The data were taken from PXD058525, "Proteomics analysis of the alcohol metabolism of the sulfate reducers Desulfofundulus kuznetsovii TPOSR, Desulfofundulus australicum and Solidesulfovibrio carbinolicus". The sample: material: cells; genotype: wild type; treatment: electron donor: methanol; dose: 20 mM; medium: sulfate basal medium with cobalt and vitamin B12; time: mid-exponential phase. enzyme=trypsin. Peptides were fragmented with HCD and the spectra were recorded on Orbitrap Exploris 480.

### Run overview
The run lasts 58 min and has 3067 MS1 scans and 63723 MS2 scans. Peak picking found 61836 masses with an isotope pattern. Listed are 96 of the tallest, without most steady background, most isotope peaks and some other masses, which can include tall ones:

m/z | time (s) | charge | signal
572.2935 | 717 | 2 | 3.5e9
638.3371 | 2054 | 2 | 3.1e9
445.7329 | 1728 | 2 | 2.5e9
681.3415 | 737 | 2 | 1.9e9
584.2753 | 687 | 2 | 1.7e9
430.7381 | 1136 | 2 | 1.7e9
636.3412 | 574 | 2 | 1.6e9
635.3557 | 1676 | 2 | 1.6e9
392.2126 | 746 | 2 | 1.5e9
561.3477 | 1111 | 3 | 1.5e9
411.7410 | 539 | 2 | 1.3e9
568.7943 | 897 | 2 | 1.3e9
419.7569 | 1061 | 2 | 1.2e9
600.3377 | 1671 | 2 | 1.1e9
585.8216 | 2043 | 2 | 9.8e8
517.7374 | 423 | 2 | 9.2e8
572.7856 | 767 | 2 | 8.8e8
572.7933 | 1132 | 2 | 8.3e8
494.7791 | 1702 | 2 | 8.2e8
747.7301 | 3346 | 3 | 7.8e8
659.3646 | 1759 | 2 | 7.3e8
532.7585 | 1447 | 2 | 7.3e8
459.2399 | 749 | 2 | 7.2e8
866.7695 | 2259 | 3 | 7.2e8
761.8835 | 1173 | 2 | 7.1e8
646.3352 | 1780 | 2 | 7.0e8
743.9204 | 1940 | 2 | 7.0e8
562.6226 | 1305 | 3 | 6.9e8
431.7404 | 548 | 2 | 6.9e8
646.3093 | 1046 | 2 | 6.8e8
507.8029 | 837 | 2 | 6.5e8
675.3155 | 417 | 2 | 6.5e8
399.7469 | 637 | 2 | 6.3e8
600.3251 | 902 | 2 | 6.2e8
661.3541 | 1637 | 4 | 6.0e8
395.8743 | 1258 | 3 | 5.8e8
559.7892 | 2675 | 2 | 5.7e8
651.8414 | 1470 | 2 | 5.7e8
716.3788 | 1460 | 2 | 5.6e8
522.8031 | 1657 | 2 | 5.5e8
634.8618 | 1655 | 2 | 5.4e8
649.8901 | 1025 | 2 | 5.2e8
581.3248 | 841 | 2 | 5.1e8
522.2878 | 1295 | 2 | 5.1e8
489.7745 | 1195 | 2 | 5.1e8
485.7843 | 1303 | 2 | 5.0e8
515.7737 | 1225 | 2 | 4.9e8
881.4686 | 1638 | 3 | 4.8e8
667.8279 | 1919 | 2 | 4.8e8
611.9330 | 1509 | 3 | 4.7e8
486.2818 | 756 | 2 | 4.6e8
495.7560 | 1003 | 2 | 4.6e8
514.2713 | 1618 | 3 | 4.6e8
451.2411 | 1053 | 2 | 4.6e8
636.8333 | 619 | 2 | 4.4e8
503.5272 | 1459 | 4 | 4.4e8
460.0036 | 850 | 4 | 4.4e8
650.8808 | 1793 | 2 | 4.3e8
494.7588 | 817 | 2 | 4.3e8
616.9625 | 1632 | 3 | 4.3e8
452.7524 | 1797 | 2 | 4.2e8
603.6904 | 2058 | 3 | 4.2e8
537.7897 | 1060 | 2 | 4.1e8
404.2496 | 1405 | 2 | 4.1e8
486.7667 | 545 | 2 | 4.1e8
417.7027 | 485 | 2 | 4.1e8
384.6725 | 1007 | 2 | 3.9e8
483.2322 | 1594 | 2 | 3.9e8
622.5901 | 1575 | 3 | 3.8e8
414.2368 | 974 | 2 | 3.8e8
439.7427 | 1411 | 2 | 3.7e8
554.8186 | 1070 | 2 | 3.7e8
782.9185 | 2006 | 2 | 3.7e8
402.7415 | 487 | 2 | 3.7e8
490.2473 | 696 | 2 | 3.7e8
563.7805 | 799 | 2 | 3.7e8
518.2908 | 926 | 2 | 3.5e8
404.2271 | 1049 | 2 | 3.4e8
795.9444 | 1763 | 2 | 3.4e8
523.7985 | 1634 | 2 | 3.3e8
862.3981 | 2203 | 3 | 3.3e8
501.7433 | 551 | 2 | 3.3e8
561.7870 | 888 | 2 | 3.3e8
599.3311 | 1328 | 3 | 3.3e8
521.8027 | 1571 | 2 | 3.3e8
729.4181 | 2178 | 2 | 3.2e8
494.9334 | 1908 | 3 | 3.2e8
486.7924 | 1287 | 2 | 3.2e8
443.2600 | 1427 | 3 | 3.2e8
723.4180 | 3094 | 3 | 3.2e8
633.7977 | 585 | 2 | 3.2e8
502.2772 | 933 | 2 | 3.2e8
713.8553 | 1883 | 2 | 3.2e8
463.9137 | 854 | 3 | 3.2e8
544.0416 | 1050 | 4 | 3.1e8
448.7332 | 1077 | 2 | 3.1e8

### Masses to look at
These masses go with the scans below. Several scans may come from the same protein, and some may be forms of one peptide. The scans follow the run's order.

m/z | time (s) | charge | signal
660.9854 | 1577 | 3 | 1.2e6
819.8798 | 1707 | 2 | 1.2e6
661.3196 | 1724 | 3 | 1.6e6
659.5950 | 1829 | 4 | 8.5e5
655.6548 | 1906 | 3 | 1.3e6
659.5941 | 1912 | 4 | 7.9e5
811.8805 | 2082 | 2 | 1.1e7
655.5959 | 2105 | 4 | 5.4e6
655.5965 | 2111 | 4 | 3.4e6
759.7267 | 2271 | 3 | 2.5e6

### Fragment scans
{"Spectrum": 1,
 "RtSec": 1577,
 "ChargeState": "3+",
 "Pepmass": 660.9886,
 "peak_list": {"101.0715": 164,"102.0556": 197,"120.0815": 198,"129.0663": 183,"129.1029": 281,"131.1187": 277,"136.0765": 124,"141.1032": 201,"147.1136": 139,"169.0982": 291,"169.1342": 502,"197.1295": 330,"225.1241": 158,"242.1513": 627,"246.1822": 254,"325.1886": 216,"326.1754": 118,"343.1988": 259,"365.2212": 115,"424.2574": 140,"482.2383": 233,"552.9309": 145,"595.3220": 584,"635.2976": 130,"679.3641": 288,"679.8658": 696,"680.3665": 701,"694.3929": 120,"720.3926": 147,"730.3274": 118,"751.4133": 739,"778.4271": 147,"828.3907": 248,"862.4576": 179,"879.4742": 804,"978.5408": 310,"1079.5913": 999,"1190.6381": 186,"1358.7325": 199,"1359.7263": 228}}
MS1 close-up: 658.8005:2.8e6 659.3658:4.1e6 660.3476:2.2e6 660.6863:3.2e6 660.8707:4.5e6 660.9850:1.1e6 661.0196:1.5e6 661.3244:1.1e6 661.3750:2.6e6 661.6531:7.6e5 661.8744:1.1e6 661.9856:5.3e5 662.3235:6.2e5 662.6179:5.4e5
Best hit: EPVPVEVMDM[Oxidation]YGEKDVK
Reliability: possible
Other candidates: EPVPVEVM[Oxidation]DMYGEKDVK - unlikely
The doubt is over which residue is modified.
Protein: Malate dehydrogenase (C3Y92_04735, A0A4P6HIF0, Solidesulfovibrio carbinolicus)
Fragment matches, assuming the first: a(1) = 102.0556, y(1)-H2O = 129.1029, Y immonium = 136.0765, y(1) = 147.1136, y(2) = 246.1822, b(3) = 326.1754, y(3)-H2O = 343.1988, y(12)²⁺ = 730.3274, y(14)²⁺ = 828.3907
Looks chimeric with: LQTVQGVISYGR (2+, m/z 660.87): b(2) = 242.1513, y(4) = 482.2383, y(5) = 595.3220, y(6) = 694.3929, y(7) = 751.4133, y(8) = 879.4742, y(9) = 978.5408, y(10) = 1079.5913

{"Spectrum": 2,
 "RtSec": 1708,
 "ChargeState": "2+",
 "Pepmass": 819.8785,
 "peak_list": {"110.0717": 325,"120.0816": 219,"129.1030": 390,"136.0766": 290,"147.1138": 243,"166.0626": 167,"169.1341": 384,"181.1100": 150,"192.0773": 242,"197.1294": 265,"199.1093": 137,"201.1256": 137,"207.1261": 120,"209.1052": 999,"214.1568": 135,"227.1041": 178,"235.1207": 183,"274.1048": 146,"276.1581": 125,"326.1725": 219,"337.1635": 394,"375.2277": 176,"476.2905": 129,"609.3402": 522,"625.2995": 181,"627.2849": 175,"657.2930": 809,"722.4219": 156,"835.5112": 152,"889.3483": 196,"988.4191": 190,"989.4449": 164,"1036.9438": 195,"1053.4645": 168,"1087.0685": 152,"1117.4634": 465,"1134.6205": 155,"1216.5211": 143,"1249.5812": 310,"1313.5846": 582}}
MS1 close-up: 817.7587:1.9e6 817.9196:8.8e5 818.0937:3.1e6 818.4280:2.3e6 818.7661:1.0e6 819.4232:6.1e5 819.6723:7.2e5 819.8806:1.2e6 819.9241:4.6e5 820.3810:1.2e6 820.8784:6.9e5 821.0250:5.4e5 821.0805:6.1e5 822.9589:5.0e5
Best hit: EPVPVEVM[Oxidation]DMYGEK
Reliability: probable
Protein: Malate dehydrogenase (C3Y92_04735, A0A4P6HIF0, Solidesulfovibrio carbinolicus)
Fragment matches: y(1)-H2O = 129.1030, Y immonium = 136.0766, y(1) = 147.1138, a(2) = 199.1093, b(2) = 227.1041, y(2) = 276.1581, b(3) = 326.1725, y(11)-CH4SO²⁺ = 625.2995, y(5) = 627.2849, y(11)²⁺ = 657.2930, y(7) = 889.3483, y(8) = 988.4191, y(9)-CH4SO = 1053.4645, y(9) = 1117.4634, y(10) = 1216.5211, y(11)-CH4SO = 1249.5812, y(11) = 1313.5846

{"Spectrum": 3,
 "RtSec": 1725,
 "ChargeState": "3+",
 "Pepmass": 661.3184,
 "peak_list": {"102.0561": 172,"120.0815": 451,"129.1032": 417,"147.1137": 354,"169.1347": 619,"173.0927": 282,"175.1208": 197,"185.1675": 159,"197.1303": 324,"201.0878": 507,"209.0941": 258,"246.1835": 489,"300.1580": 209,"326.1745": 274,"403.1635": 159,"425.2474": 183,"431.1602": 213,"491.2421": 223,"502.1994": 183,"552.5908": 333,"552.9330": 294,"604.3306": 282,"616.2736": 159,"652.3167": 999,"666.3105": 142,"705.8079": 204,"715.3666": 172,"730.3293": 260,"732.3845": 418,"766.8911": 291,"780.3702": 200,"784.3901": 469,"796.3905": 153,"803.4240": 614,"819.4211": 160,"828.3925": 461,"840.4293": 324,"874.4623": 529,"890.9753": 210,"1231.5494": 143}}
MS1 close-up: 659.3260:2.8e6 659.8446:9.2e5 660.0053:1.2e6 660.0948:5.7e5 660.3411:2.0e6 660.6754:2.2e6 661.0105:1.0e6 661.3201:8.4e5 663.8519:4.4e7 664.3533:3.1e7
Best hit: EPVPVEVMDM[Oxidation]YGEKDVK with an M+1 precursor
Reliability: possible
Other candidates: EPVPVEVM[Oxidation]DMYGEKDVK with an M+1 precursor - unlikely
The doubt is over which residue is modified.
Protein: Malate dehydrogenase (C3Y92_04735, A0A4P6HIF0, Solidesulfovibrio carbinolicus)
Fragment matches, assuming the first: a(1) = 102.0561, y(1)-H2O = 129.1032, y(1) = 147.1137, b(2)-H2O = 209.0941, y(2) = 246.1835, b(3) = 326.1745, y(10)²⁺ = 616.2736, y(12)²⁺ = 730.3293, y(14)-CH4SO²⁺ = 796.3905, y(14)²⁺ = 828.3925, y(10) = 1231.5494

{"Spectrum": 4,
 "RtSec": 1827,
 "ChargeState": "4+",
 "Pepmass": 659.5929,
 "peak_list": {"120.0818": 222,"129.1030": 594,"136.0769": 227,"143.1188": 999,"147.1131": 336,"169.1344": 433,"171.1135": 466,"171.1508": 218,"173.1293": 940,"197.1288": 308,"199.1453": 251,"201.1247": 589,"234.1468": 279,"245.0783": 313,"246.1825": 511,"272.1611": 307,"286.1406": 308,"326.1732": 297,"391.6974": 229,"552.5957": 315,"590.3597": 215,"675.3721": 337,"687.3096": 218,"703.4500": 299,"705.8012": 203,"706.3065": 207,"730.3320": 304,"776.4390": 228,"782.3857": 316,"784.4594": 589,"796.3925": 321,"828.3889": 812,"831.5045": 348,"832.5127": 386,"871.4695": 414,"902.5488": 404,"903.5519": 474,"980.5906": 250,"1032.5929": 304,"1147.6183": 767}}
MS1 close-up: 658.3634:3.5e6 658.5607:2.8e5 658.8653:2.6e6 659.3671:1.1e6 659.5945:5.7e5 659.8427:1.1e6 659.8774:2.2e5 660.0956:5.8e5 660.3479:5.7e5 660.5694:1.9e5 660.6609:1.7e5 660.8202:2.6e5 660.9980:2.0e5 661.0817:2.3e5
Best hit: SLAALAKEPVPVEVM[Oxidation]DMYGEKDVK
Reliability: possible
Other candidates: SLAALAKEPVPVEVMDM[Oxidation]YGEKDVK - possible
The doubt is over which residue is modified.
Protein: Malate dehydrogenase (C3Y92_04735, A0A4P6HIF0, Solidesulfovibrio carbinolicus)
Fragment matches, assuming the first: y(1)-H2O = 129.1030, Y immonium = 136.0769, y(1) = 147.1131, a(2) = 173.1293, b(2) = 201.1247, y(2) = 246.1825, b(3) = 272.1611, int(EPV) = 326.1732, y(14)³⁺ = 552.5957, y(6) = 675.3721, int(PVEVM[Oxidation]D) = 687.3096, y(12)²⁺ = 730.3320, b(15)²⁺ = 776.4390, b(8) = 784.4594, y(14)-CH4SO²⁺ = 796.3925, y(14)²⁺ = 828.3889, b(10) = 980.5906

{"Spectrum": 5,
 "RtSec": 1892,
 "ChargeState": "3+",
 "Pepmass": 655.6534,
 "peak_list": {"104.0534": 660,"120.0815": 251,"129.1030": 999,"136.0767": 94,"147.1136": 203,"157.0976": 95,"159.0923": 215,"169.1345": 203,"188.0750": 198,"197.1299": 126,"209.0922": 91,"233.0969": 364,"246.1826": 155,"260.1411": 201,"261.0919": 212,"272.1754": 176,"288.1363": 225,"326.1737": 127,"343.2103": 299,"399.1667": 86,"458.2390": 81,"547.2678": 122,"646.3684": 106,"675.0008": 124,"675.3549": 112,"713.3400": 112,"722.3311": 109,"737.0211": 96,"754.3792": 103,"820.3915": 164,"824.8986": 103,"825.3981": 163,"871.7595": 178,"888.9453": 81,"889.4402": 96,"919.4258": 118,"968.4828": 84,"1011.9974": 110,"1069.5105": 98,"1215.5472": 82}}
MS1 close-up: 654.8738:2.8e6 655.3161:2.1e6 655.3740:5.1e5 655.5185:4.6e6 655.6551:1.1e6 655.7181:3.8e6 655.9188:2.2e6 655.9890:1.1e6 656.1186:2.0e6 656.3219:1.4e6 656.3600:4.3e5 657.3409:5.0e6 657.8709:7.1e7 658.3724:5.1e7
Relative to scan 2, this peptide measures about 326.20 Da heavier. The peaks in common include that scan's b(3) and y(1). Shifted by that mass, divided by the ion's charge: that scan's y(7) to 1215.5472 (y(10) here), y(11)²⁺ to 820.3915 (y(14)²⁺ here).
Best hit: EPVPVEVMDMYGEKDVK
Reliability: probable
Protein: Malate dehydrogenase (C3Y92_04735, A0A4P6HIF0, Solidesulfovibrio carbinolicus)
Fragment matches: M immonium = 104.0534, y(1)-H2O = 129.1030, Y immonium = 136.0767, y(1) = 147.1136, b(2)-H2O = 209.0922, y(2) = 246.1826, b(3) = 326.1737, y(14)³⁺ = 547.2678, y(12)²⁺ = 722.3311, y(14)²⁺ = 820.3915, y(10) = 1215.5472

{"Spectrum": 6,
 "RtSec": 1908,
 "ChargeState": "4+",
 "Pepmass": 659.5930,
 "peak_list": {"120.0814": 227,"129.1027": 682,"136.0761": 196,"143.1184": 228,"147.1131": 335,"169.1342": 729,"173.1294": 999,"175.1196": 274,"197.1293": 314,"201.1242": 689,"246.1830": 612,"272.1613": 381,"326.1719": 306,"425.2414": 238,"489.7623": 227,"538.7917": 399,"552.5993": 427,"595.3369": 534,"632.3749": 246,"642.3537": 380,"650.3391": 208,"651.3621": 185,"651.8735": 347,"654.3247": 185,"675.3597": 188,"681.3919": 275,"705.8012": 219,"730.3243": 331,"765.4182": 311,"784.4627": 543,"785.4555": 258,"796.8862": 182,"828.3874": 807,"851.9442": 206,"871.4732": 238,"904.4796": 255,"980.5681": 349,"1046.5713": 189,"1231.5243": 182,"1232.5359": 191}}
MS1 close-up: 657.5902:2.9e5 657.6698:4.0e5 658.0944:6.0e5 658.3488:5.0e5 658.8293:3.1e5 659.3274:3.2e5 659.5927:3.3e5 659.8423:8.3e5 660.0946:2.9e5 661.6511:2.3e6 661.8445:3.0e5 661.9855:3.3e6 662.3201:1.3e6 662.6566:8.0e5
Best hit: SLAALAKEPVPVEVMDM[Oxidation]YGEKDVK
Reliability: possible
Other candidates: SLAALAKEPVPVEVM[Oxidation]DMYGEKDVK - unlikely
The doubt is over which residue is modified.
Protein: Malate dehydrogenase (C3Y92_04735, A0A4P6HIF0, Solidesulfovibrio carbinolicus)
Fragment matches, assuming the first: y(1)-H2O = 129.1027, Y immonium = 136.0761, y(1) = 147.1131, int(PV-CO) = 169.1342, a(2) = 173.1294, int(PV) = 197.1293, b(2) = 201.1242, y(2) = 246.1830, b(3) = 272.1613, int(EPV) = 326.1719, int(VPVE) = 425.2414, y(14)³⁺ = 552.5993, y(6) = 675.3597, y(12)²⁺ = 730.3243, b(8) = 784.4627, y(14)²⁺ = 828.3874, b(10) = 980.5681, y(10) = 1231.5243, y(10) iso1 = 1232.5359

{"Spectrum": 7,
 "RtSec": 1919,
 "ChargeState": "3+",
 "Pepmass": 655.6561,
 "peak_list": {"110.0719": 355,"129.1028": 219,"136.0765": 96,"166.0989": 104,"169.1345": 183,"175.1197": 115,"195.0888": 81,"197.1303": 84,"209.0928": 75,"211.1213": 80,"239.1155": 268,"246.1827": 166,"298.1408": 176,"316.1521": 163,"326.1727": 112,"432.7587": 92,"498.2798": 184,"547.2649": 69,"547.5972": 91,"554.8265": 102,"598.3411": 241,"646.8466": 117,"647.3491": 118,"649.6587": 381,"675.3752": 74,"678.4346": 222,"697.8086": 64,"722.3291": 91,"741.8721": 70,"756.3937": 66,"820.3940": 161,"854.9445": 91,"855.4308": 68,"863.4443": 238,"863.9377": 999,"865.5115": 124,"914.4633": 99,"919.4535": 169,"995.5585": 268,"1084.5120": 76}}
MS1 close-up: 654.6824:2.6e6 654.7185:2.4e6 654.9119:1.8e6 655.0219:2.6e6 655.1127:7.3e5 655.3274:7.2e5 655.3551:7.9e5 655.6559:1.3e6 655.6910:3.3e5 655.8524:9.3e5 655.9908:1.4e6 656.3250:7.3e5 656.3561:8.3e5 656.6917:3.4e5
The same precursor as scan 5 and at about the same time. Shared peaks include scan 5's b(3), y(2), y(12)²⁺, y(14)²⁺ and y(14)³⁺.
Best hit: EPVPVEVMDMYGEKDVK
Reliability: probable
Protein: Malate dehydrogenase (C3Y92_04735, A0A4P6HIF0, Solidesulfovibrio carbinolicus)
Fragment matches: y(1)-H2O = 129.1028, Y immonium = 136.0765, b(2)-H2O = 209.0928, y(2) = 246.1827, b(3) = 326.1727, y(14)³⁺ = 547.2649, y(14)³⁺ iso1 = 547.5972, precursor-H2O³⁺ = 649.6587, y(6) = 675.3752, y(12)²⁺ = 722.3291, y(14)²⁺ = 820.3940, b(8)-H2O = 863.4443, y(9) = 1084.5120

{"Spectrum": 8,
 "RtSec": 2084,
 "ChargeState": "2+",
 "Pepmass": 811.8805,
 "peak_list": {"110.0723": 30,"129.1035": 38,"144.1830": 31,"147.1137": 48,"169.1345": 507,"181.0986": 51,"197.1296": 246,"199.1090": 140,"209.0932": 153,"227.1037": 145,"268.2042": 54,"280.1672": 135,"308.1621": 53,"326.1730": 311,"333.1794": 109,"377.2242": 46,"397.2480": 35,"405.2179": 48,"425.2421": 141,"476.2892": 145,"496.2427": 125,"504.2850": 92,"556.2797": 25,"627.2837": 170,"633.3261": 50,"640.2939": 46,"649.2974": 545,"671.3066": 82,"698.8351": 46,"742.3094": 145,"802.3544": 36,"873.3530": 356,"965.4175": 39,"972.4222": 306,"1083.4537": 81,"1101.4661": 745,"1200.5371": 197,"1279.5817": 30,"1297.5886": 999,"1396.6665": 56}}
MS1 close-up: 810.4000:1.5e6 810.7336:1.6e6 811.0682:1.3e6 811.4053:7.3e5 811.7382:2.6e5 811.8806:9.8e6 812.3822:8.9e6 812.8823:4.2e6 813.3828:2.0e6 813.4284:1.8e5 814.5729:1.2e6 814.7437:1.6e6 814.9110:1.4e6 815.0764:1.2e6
Relative to scan 2, this peptide measures about 16.00 Da lighter. Shared peaks include scan 2's b(2), b(3), y(1) and y(5). Moved by the same mass: that scan's y(7) to 873.3530, y(8) to 972.4222, y(9) to 1101.4661, y(10) to 1200.5371, y(11) to 1297.5886.
Best hit: EPVPVEVMDMYGEK
Reliability: confident
Protein: Malate dehydrogenase (C3Y92_04735, A0A4P6HIF0, Solidesulfovibrio carbinolicus)
Fragment matches: y(1)-H2O = 129.1035, y(1) = 147.1137, int(PV-CO) = 169.1345, int(PV) = 197.1296, a(2) = 199.1090, b(2)-H2O = 209.0932, b(2) = 227.1037, b(3)-H2O = 308.1621, b(3) = 326.1730, y(3) = 333.1794, b(4)-H2O = 405.2179, int(VPVE) = 425.2421, y(4) = 496.2427, b(5)-H2O = 504.2850, int(PVEVM) = 556.2797, y(5) = 627.2837, b(6)-H2O = 633.3261, y(11)-H2O²⁺ = 640.2939, y(11)²⁺ = 649.2974, int(PVEVMD) = 671.3066, y(12)²⁺ = 698.8351, y(6) = 742.3094, y(7) = 873.3530, y(8) = 972.4222, y(9)-H2O = 1083.4537, y(9) = 1101.4661, y(10) = 1200.5371, y(11)-H2O = 1279.5817, y(11) = 1297.5886, y(12) = 1396.6665

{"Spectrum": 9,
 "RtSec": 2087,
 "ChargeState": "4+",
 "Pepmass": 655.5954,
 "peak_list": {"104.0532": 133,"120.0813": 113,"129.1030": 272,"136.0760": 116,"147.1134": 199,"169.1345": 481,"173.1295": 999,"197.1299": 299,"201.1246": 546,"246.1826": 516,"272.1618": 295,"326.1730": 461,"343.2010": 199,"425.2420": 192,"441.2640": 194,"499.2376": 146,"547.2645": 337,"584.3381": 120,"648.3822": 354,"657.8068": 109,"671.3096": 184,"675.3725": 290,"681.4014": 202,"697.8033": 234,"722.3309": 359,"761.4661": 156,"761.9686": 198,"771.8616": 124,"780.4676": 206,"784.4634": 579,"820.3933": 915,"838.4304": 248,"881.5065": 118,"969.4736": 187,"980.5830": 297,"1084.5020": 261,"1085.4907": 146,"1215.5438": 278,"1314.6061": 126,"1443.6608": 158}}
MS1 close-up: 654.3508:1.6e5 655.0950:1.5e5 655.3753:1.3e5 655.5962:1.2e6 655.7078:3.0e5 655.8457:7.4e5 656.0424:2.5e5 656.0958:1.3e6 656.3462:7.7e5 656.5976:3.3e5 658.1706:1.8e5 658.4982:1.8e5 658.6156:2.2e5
Compared with scan 7, the neutral mass is about 654.41 Da heavier. The peaks in common include that scan's y(2), y(6), y(9), y(12)²⁺, y(14)²⁺ and y(14)³⁺. Moved by the same mass: scan 7's b(3) to 980.5830 (b(10) here).
Best hit: SLAALAKEPVPVEVMDMYGEKDVK
Reliability: confident
Protein: Malate dehydrogenase (C3Y92_04735, A0A4P6HIF0, Solidesulfovibrio carbinolicus)
Fragment matches: M immonium = 104.0532, y(1)-H2O = 129.1030, Y immonium = 136.0760, y(1) = 147.1134, int(PV-CO) = 169.1345, a(2) = 173.1295, int(PV) = 197.1299, b(2) = 201.1246, y(2) = 246.1826, b(3) = 272.1618, int(EPV) = 326.1730, b(4) = 343.2010, int(VPVE) = 425.2420, b(9)²⁺ = 441.2640, y(14)³⁺ = 547.2645, y(11)²⁺ = 657.8068, int(PVEVMD) = 671.3096, y(6) = 675.3725, y(12)²⁺ = 722.3309, y(13)²⁺ = 771.8616, b(8) = 784.4634, y(14)²⁺ = 820.3933, y(7) = 838.4304, b(9) = 881.5065, y(8) = 969.4736, b(10) = 980.5830, y(9) = 1084.5020, y(10) = 1215.5438, y(11) = 1314.6061, y(12) = 1443.6608

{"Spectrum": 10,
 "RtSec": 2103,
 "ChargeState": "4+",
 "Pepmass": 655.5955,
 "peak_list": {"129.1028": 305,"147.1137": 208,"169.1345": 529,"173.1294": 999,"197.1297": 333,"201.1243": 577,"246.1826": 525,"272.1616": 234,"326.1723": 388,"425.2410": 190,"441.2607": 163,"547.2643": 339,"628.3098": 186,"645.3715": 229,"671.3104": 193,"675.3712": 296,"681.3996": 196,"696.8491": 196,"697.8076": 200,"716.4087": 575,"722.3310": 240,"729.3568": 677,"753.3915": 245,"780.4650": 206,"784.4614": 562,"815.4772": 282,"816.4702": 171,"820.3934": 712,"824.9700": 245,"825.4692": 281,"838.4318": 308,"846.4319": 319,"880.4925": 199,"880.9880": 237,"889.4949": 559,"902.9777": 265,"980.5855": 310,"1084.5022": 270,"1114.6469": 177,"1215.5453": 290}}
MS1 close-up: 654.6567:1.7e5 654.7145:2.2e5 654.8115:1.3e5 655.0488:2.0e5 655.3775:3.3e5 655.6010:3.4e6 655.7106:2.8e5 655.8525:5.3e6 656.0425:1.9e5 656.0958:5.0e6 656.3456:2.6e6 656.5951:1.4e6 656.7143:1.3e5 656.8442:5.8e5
Same precursor as scan 9 and at about the same time. Recurring here: that scan's y(2), y(6), y(7), y(9), y(10), y(12)²⁺, y(14)²⁺ and y(14)³⁺.
Best hit: SLAALAKEPVPVEVMDMYGEKDVK
Reliability: confident
Protein: Malate dehydrogenase (C3Y92_04735, A0A4P6HIF0, Solidesulfovibrio carbinolicus)
Fragment matches: y(1)-H2O = 129.1028, y(1) = 147.1137, int(PV-CO) = 169.1345, a(2) = 173.1294, int(PV) = 197.1297, b(2) = 201.1243, y(2) = 246.1826, b(3) = 272.1616, int(EPV) = 326.1723, int(VPVE) = 425.2410, b(9)²⁺ = 441.2607, y(14)³⁺ = 547.2643, int(PVEVMD) = 671.3104, y(6) = 675.3712, y(12)²⁺ = 722.3310, b(8) = 784.4614, y(14)²⁺ = 820.3934, y(7) = 838.4318, b(10) = 980.5855, y(9) = 1084.5022, y(10) = 1215.5453

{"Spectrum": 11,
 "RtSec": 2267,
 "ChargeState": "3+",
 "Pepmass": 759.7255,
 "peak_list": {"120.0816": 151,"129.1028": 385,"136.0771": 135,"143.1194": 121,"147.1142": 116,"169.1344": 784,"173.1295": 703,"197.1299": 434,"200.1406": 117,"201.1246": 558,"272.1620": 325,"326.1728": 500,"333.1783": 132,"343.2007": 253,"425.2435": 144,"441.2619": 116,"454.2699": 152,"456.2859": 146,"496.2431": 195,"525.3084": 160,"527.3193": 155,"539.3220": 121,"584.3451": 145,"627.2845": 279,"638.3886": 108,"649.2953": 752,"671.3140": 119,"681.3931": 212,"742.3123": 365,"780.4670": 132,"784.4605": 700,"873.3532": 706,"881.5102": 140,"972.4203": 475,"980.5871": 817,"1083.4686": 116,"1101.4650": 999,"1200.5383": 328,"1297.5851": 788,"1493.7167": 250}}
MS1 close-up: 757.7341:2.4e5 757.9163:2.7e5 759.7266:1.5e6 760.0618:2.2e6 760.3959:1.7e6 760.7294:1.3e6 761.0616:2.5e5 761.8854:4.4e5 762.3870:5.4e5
Against scan 9, this peptide measures about 342.20 Da lighter. Recurring here: scan 9's b(2), b(3), b(4), b(8), b(9), b(9)²⁺, b(10) and y(1). Moved by the same mass: scan 9's y(6) to 333.1783 (y(3) here), y(7) to 496.2431 (y(4) here), y(8) to 627.2845 (y(5) here), y(9) to 742.3123 (y(6) here), y(10) to 873.3532 (y(7) here).
Best hit: SLAALAKEPVPVEVMDMYGEK
Reliability: confident
Protein: Malate dehydrogenase (C3Y92_04735, A0A4P6HIF0, Solidesulfovibrio carbinolicus)
Fragment matches: y(1)-H2O = 129.1028, Y immonium = 136.0771, y(1) = 147.1142, int(PV-CO) = 169.1344, a(2) = 173.1295, int(PV) = 197.1299, int(AK) = 200.1406, b(2) = 201.1246, b(3) = 272.1620, int(EPV) = 326.1728, y(3) = 333.1783, b(4) = 343.2007, int(VPVE) = 425.2435, b(9)²⁺ = 441.2619, int(KEPV) = 454.2699, b(5) = 456.2859, y(4) = 496.2431, b(6) = 527.3193, b(11)²⁺ = 539.3220, y(5) = 627.2845, b(7)-NH3 = 638.3886, y(11)²⁺ = 649.2953, int(PVEVMD) = 671.3140, y(6) = 742.3123, b(8) = 784.4605, y(7) = 873.3532, b(9) = 881.5102, y(8) = 972.4203, b(10) = 980.5871, y(9)-H2O = 1083.4686, y(9) = 1101.4650, y(10) = 1200.5383, y(11) = 1297.5851, y(13) = 1493.7167

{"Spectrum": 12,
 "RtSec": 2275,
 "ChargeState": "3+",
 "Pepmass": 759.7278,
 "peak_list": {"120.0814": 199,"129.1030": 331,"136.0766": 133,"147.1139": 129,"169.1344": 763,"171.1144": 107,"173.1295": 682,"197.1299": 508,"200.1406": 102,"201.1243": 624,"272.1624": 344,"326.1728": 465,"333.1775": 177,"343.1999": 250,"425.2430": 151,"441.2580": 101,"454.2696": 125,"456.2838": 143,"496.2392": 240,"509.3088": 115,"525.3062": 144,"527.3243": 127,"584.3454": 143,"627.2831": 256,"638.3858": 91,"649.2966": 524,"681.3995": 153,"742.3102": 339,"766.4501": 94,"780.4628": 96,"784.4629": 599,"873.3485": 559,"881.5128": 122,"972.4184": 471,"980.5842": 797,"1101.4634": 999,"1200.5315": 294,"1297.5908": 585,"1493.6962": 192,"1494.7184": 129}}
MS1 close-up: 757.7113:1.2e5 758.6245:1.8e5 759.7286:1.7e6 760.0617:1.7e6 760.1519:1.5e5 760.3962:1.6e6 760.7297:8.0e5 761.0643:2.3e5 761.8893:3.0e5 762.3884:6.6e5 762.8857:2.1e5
Same precursor as scan 11 and at about the same time. The peaks in common include that scan's y(6), y(7), y(8), y(9), y(10), y(11), y(11)²⁺ and y(13).
Best hit: SLAALAKEPVPVEVMDMYGEK
Reliability: confident
Protein: Malate dehydrogenase (C3Y92_04735, A0A4P6HIF0, Solidesulfovibrio carbinolicus)
Fragment matches: y(1)-H2O = 129.1030, Y immonium = 136.0766, y(1) = 147.1139, int(PV-CO) = 169.1344, a(2) = 173.1295, int(PV) = 197.1299, int(AK) = 200.1406, b(2) = 201.1243, b(3) = 272.1624, int(EPV) = 326.1728, y(3) = 333.1775, b(4) = 343.1999, int(VPVE) = 425.2430, b(9)²⁺ = 441.2580, int(KEPV) = 454.2696, b(5) = 456.2838, y(4) = 496.2392, b(6)-H2O = 509.3088, b(6) = 527.3243, y(5) = 627.2831, b(7)-NH3 = 638.3858, y(11)²⁺ = 649.2966, y(6) = 742.3102, b(8)-H2O = 766.4501, b(8) = 784.4629, y(7) = 873.3485, b(9) = 881.5128, y(8) = 972.4184, b(10) = 980.5842, y(9) = 1101.4634, y(10) = 1200.5315, y(11) = 1297.5908, y(13) = 1493.6962

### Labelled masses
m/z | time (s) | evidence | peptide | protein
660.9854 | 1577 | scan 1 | EPVPVEVMDM[Oxidation]YGEKDVK (site uncertain) | Malate dehydrogenase (A0A4P6HIF0)
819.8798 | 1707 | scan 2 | EPVPVEVM[Oxidation]DMYGEK | Malate dehydrogenase (A0A4P6HIF0)
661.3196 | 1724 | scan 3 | EPVPVEVMDM[Oxidation]YGEKDVK with an M+1 precursor (site uncertain) | Malate dehydrogenase (A0A4P6HIF0)
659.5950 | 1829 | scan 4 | SLAALAKEPVPVEVM[Oxidation]DMYGEKDVK (site uncertain) | Malate dehydrogenase (A0A4P6HIF0)
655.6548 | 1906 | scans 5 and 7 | EPVPVEVMDMYGEKDVK | Malate dehydrogenase (A0A4P6HIF0)
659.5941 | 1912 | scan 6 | SLAALAKEPVPVEVMDM[Oxidation]YGEKDVK (site uncertain) | Malate dehydrogenase (A0A4P6HIF0)
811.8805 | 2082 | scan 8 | EPVPVEVMDMYGEK | Malate dehydrogenase (A0A4P6HIF0)
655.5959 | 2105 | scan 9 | SLAALAKEPVPVEVMDMYGEKDVK | Malate dehydrogenase (A0A4P6HIF0)
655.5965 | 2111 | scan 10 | SLAALAKEPVPVEVMDMYGEKDVK | Malate dehydrogenase (A0A4P6HIF0)
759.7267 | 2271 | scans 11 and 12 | SLAALAKEPVPVEVMDMYGEK | Malate dehydrogenase (A0A4P6HIF0)

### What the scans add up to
- Scans 1, 2, 3, 4, 5, 6, 7, 8, 9, 10, 11 and 12: 4 peptides of Malate dehydrogenase (C3Y92_04735, A0A4P6HIF0, Solidesulfovibrio carbinolicus). These scans cover residues 348-371 of its 439 residues.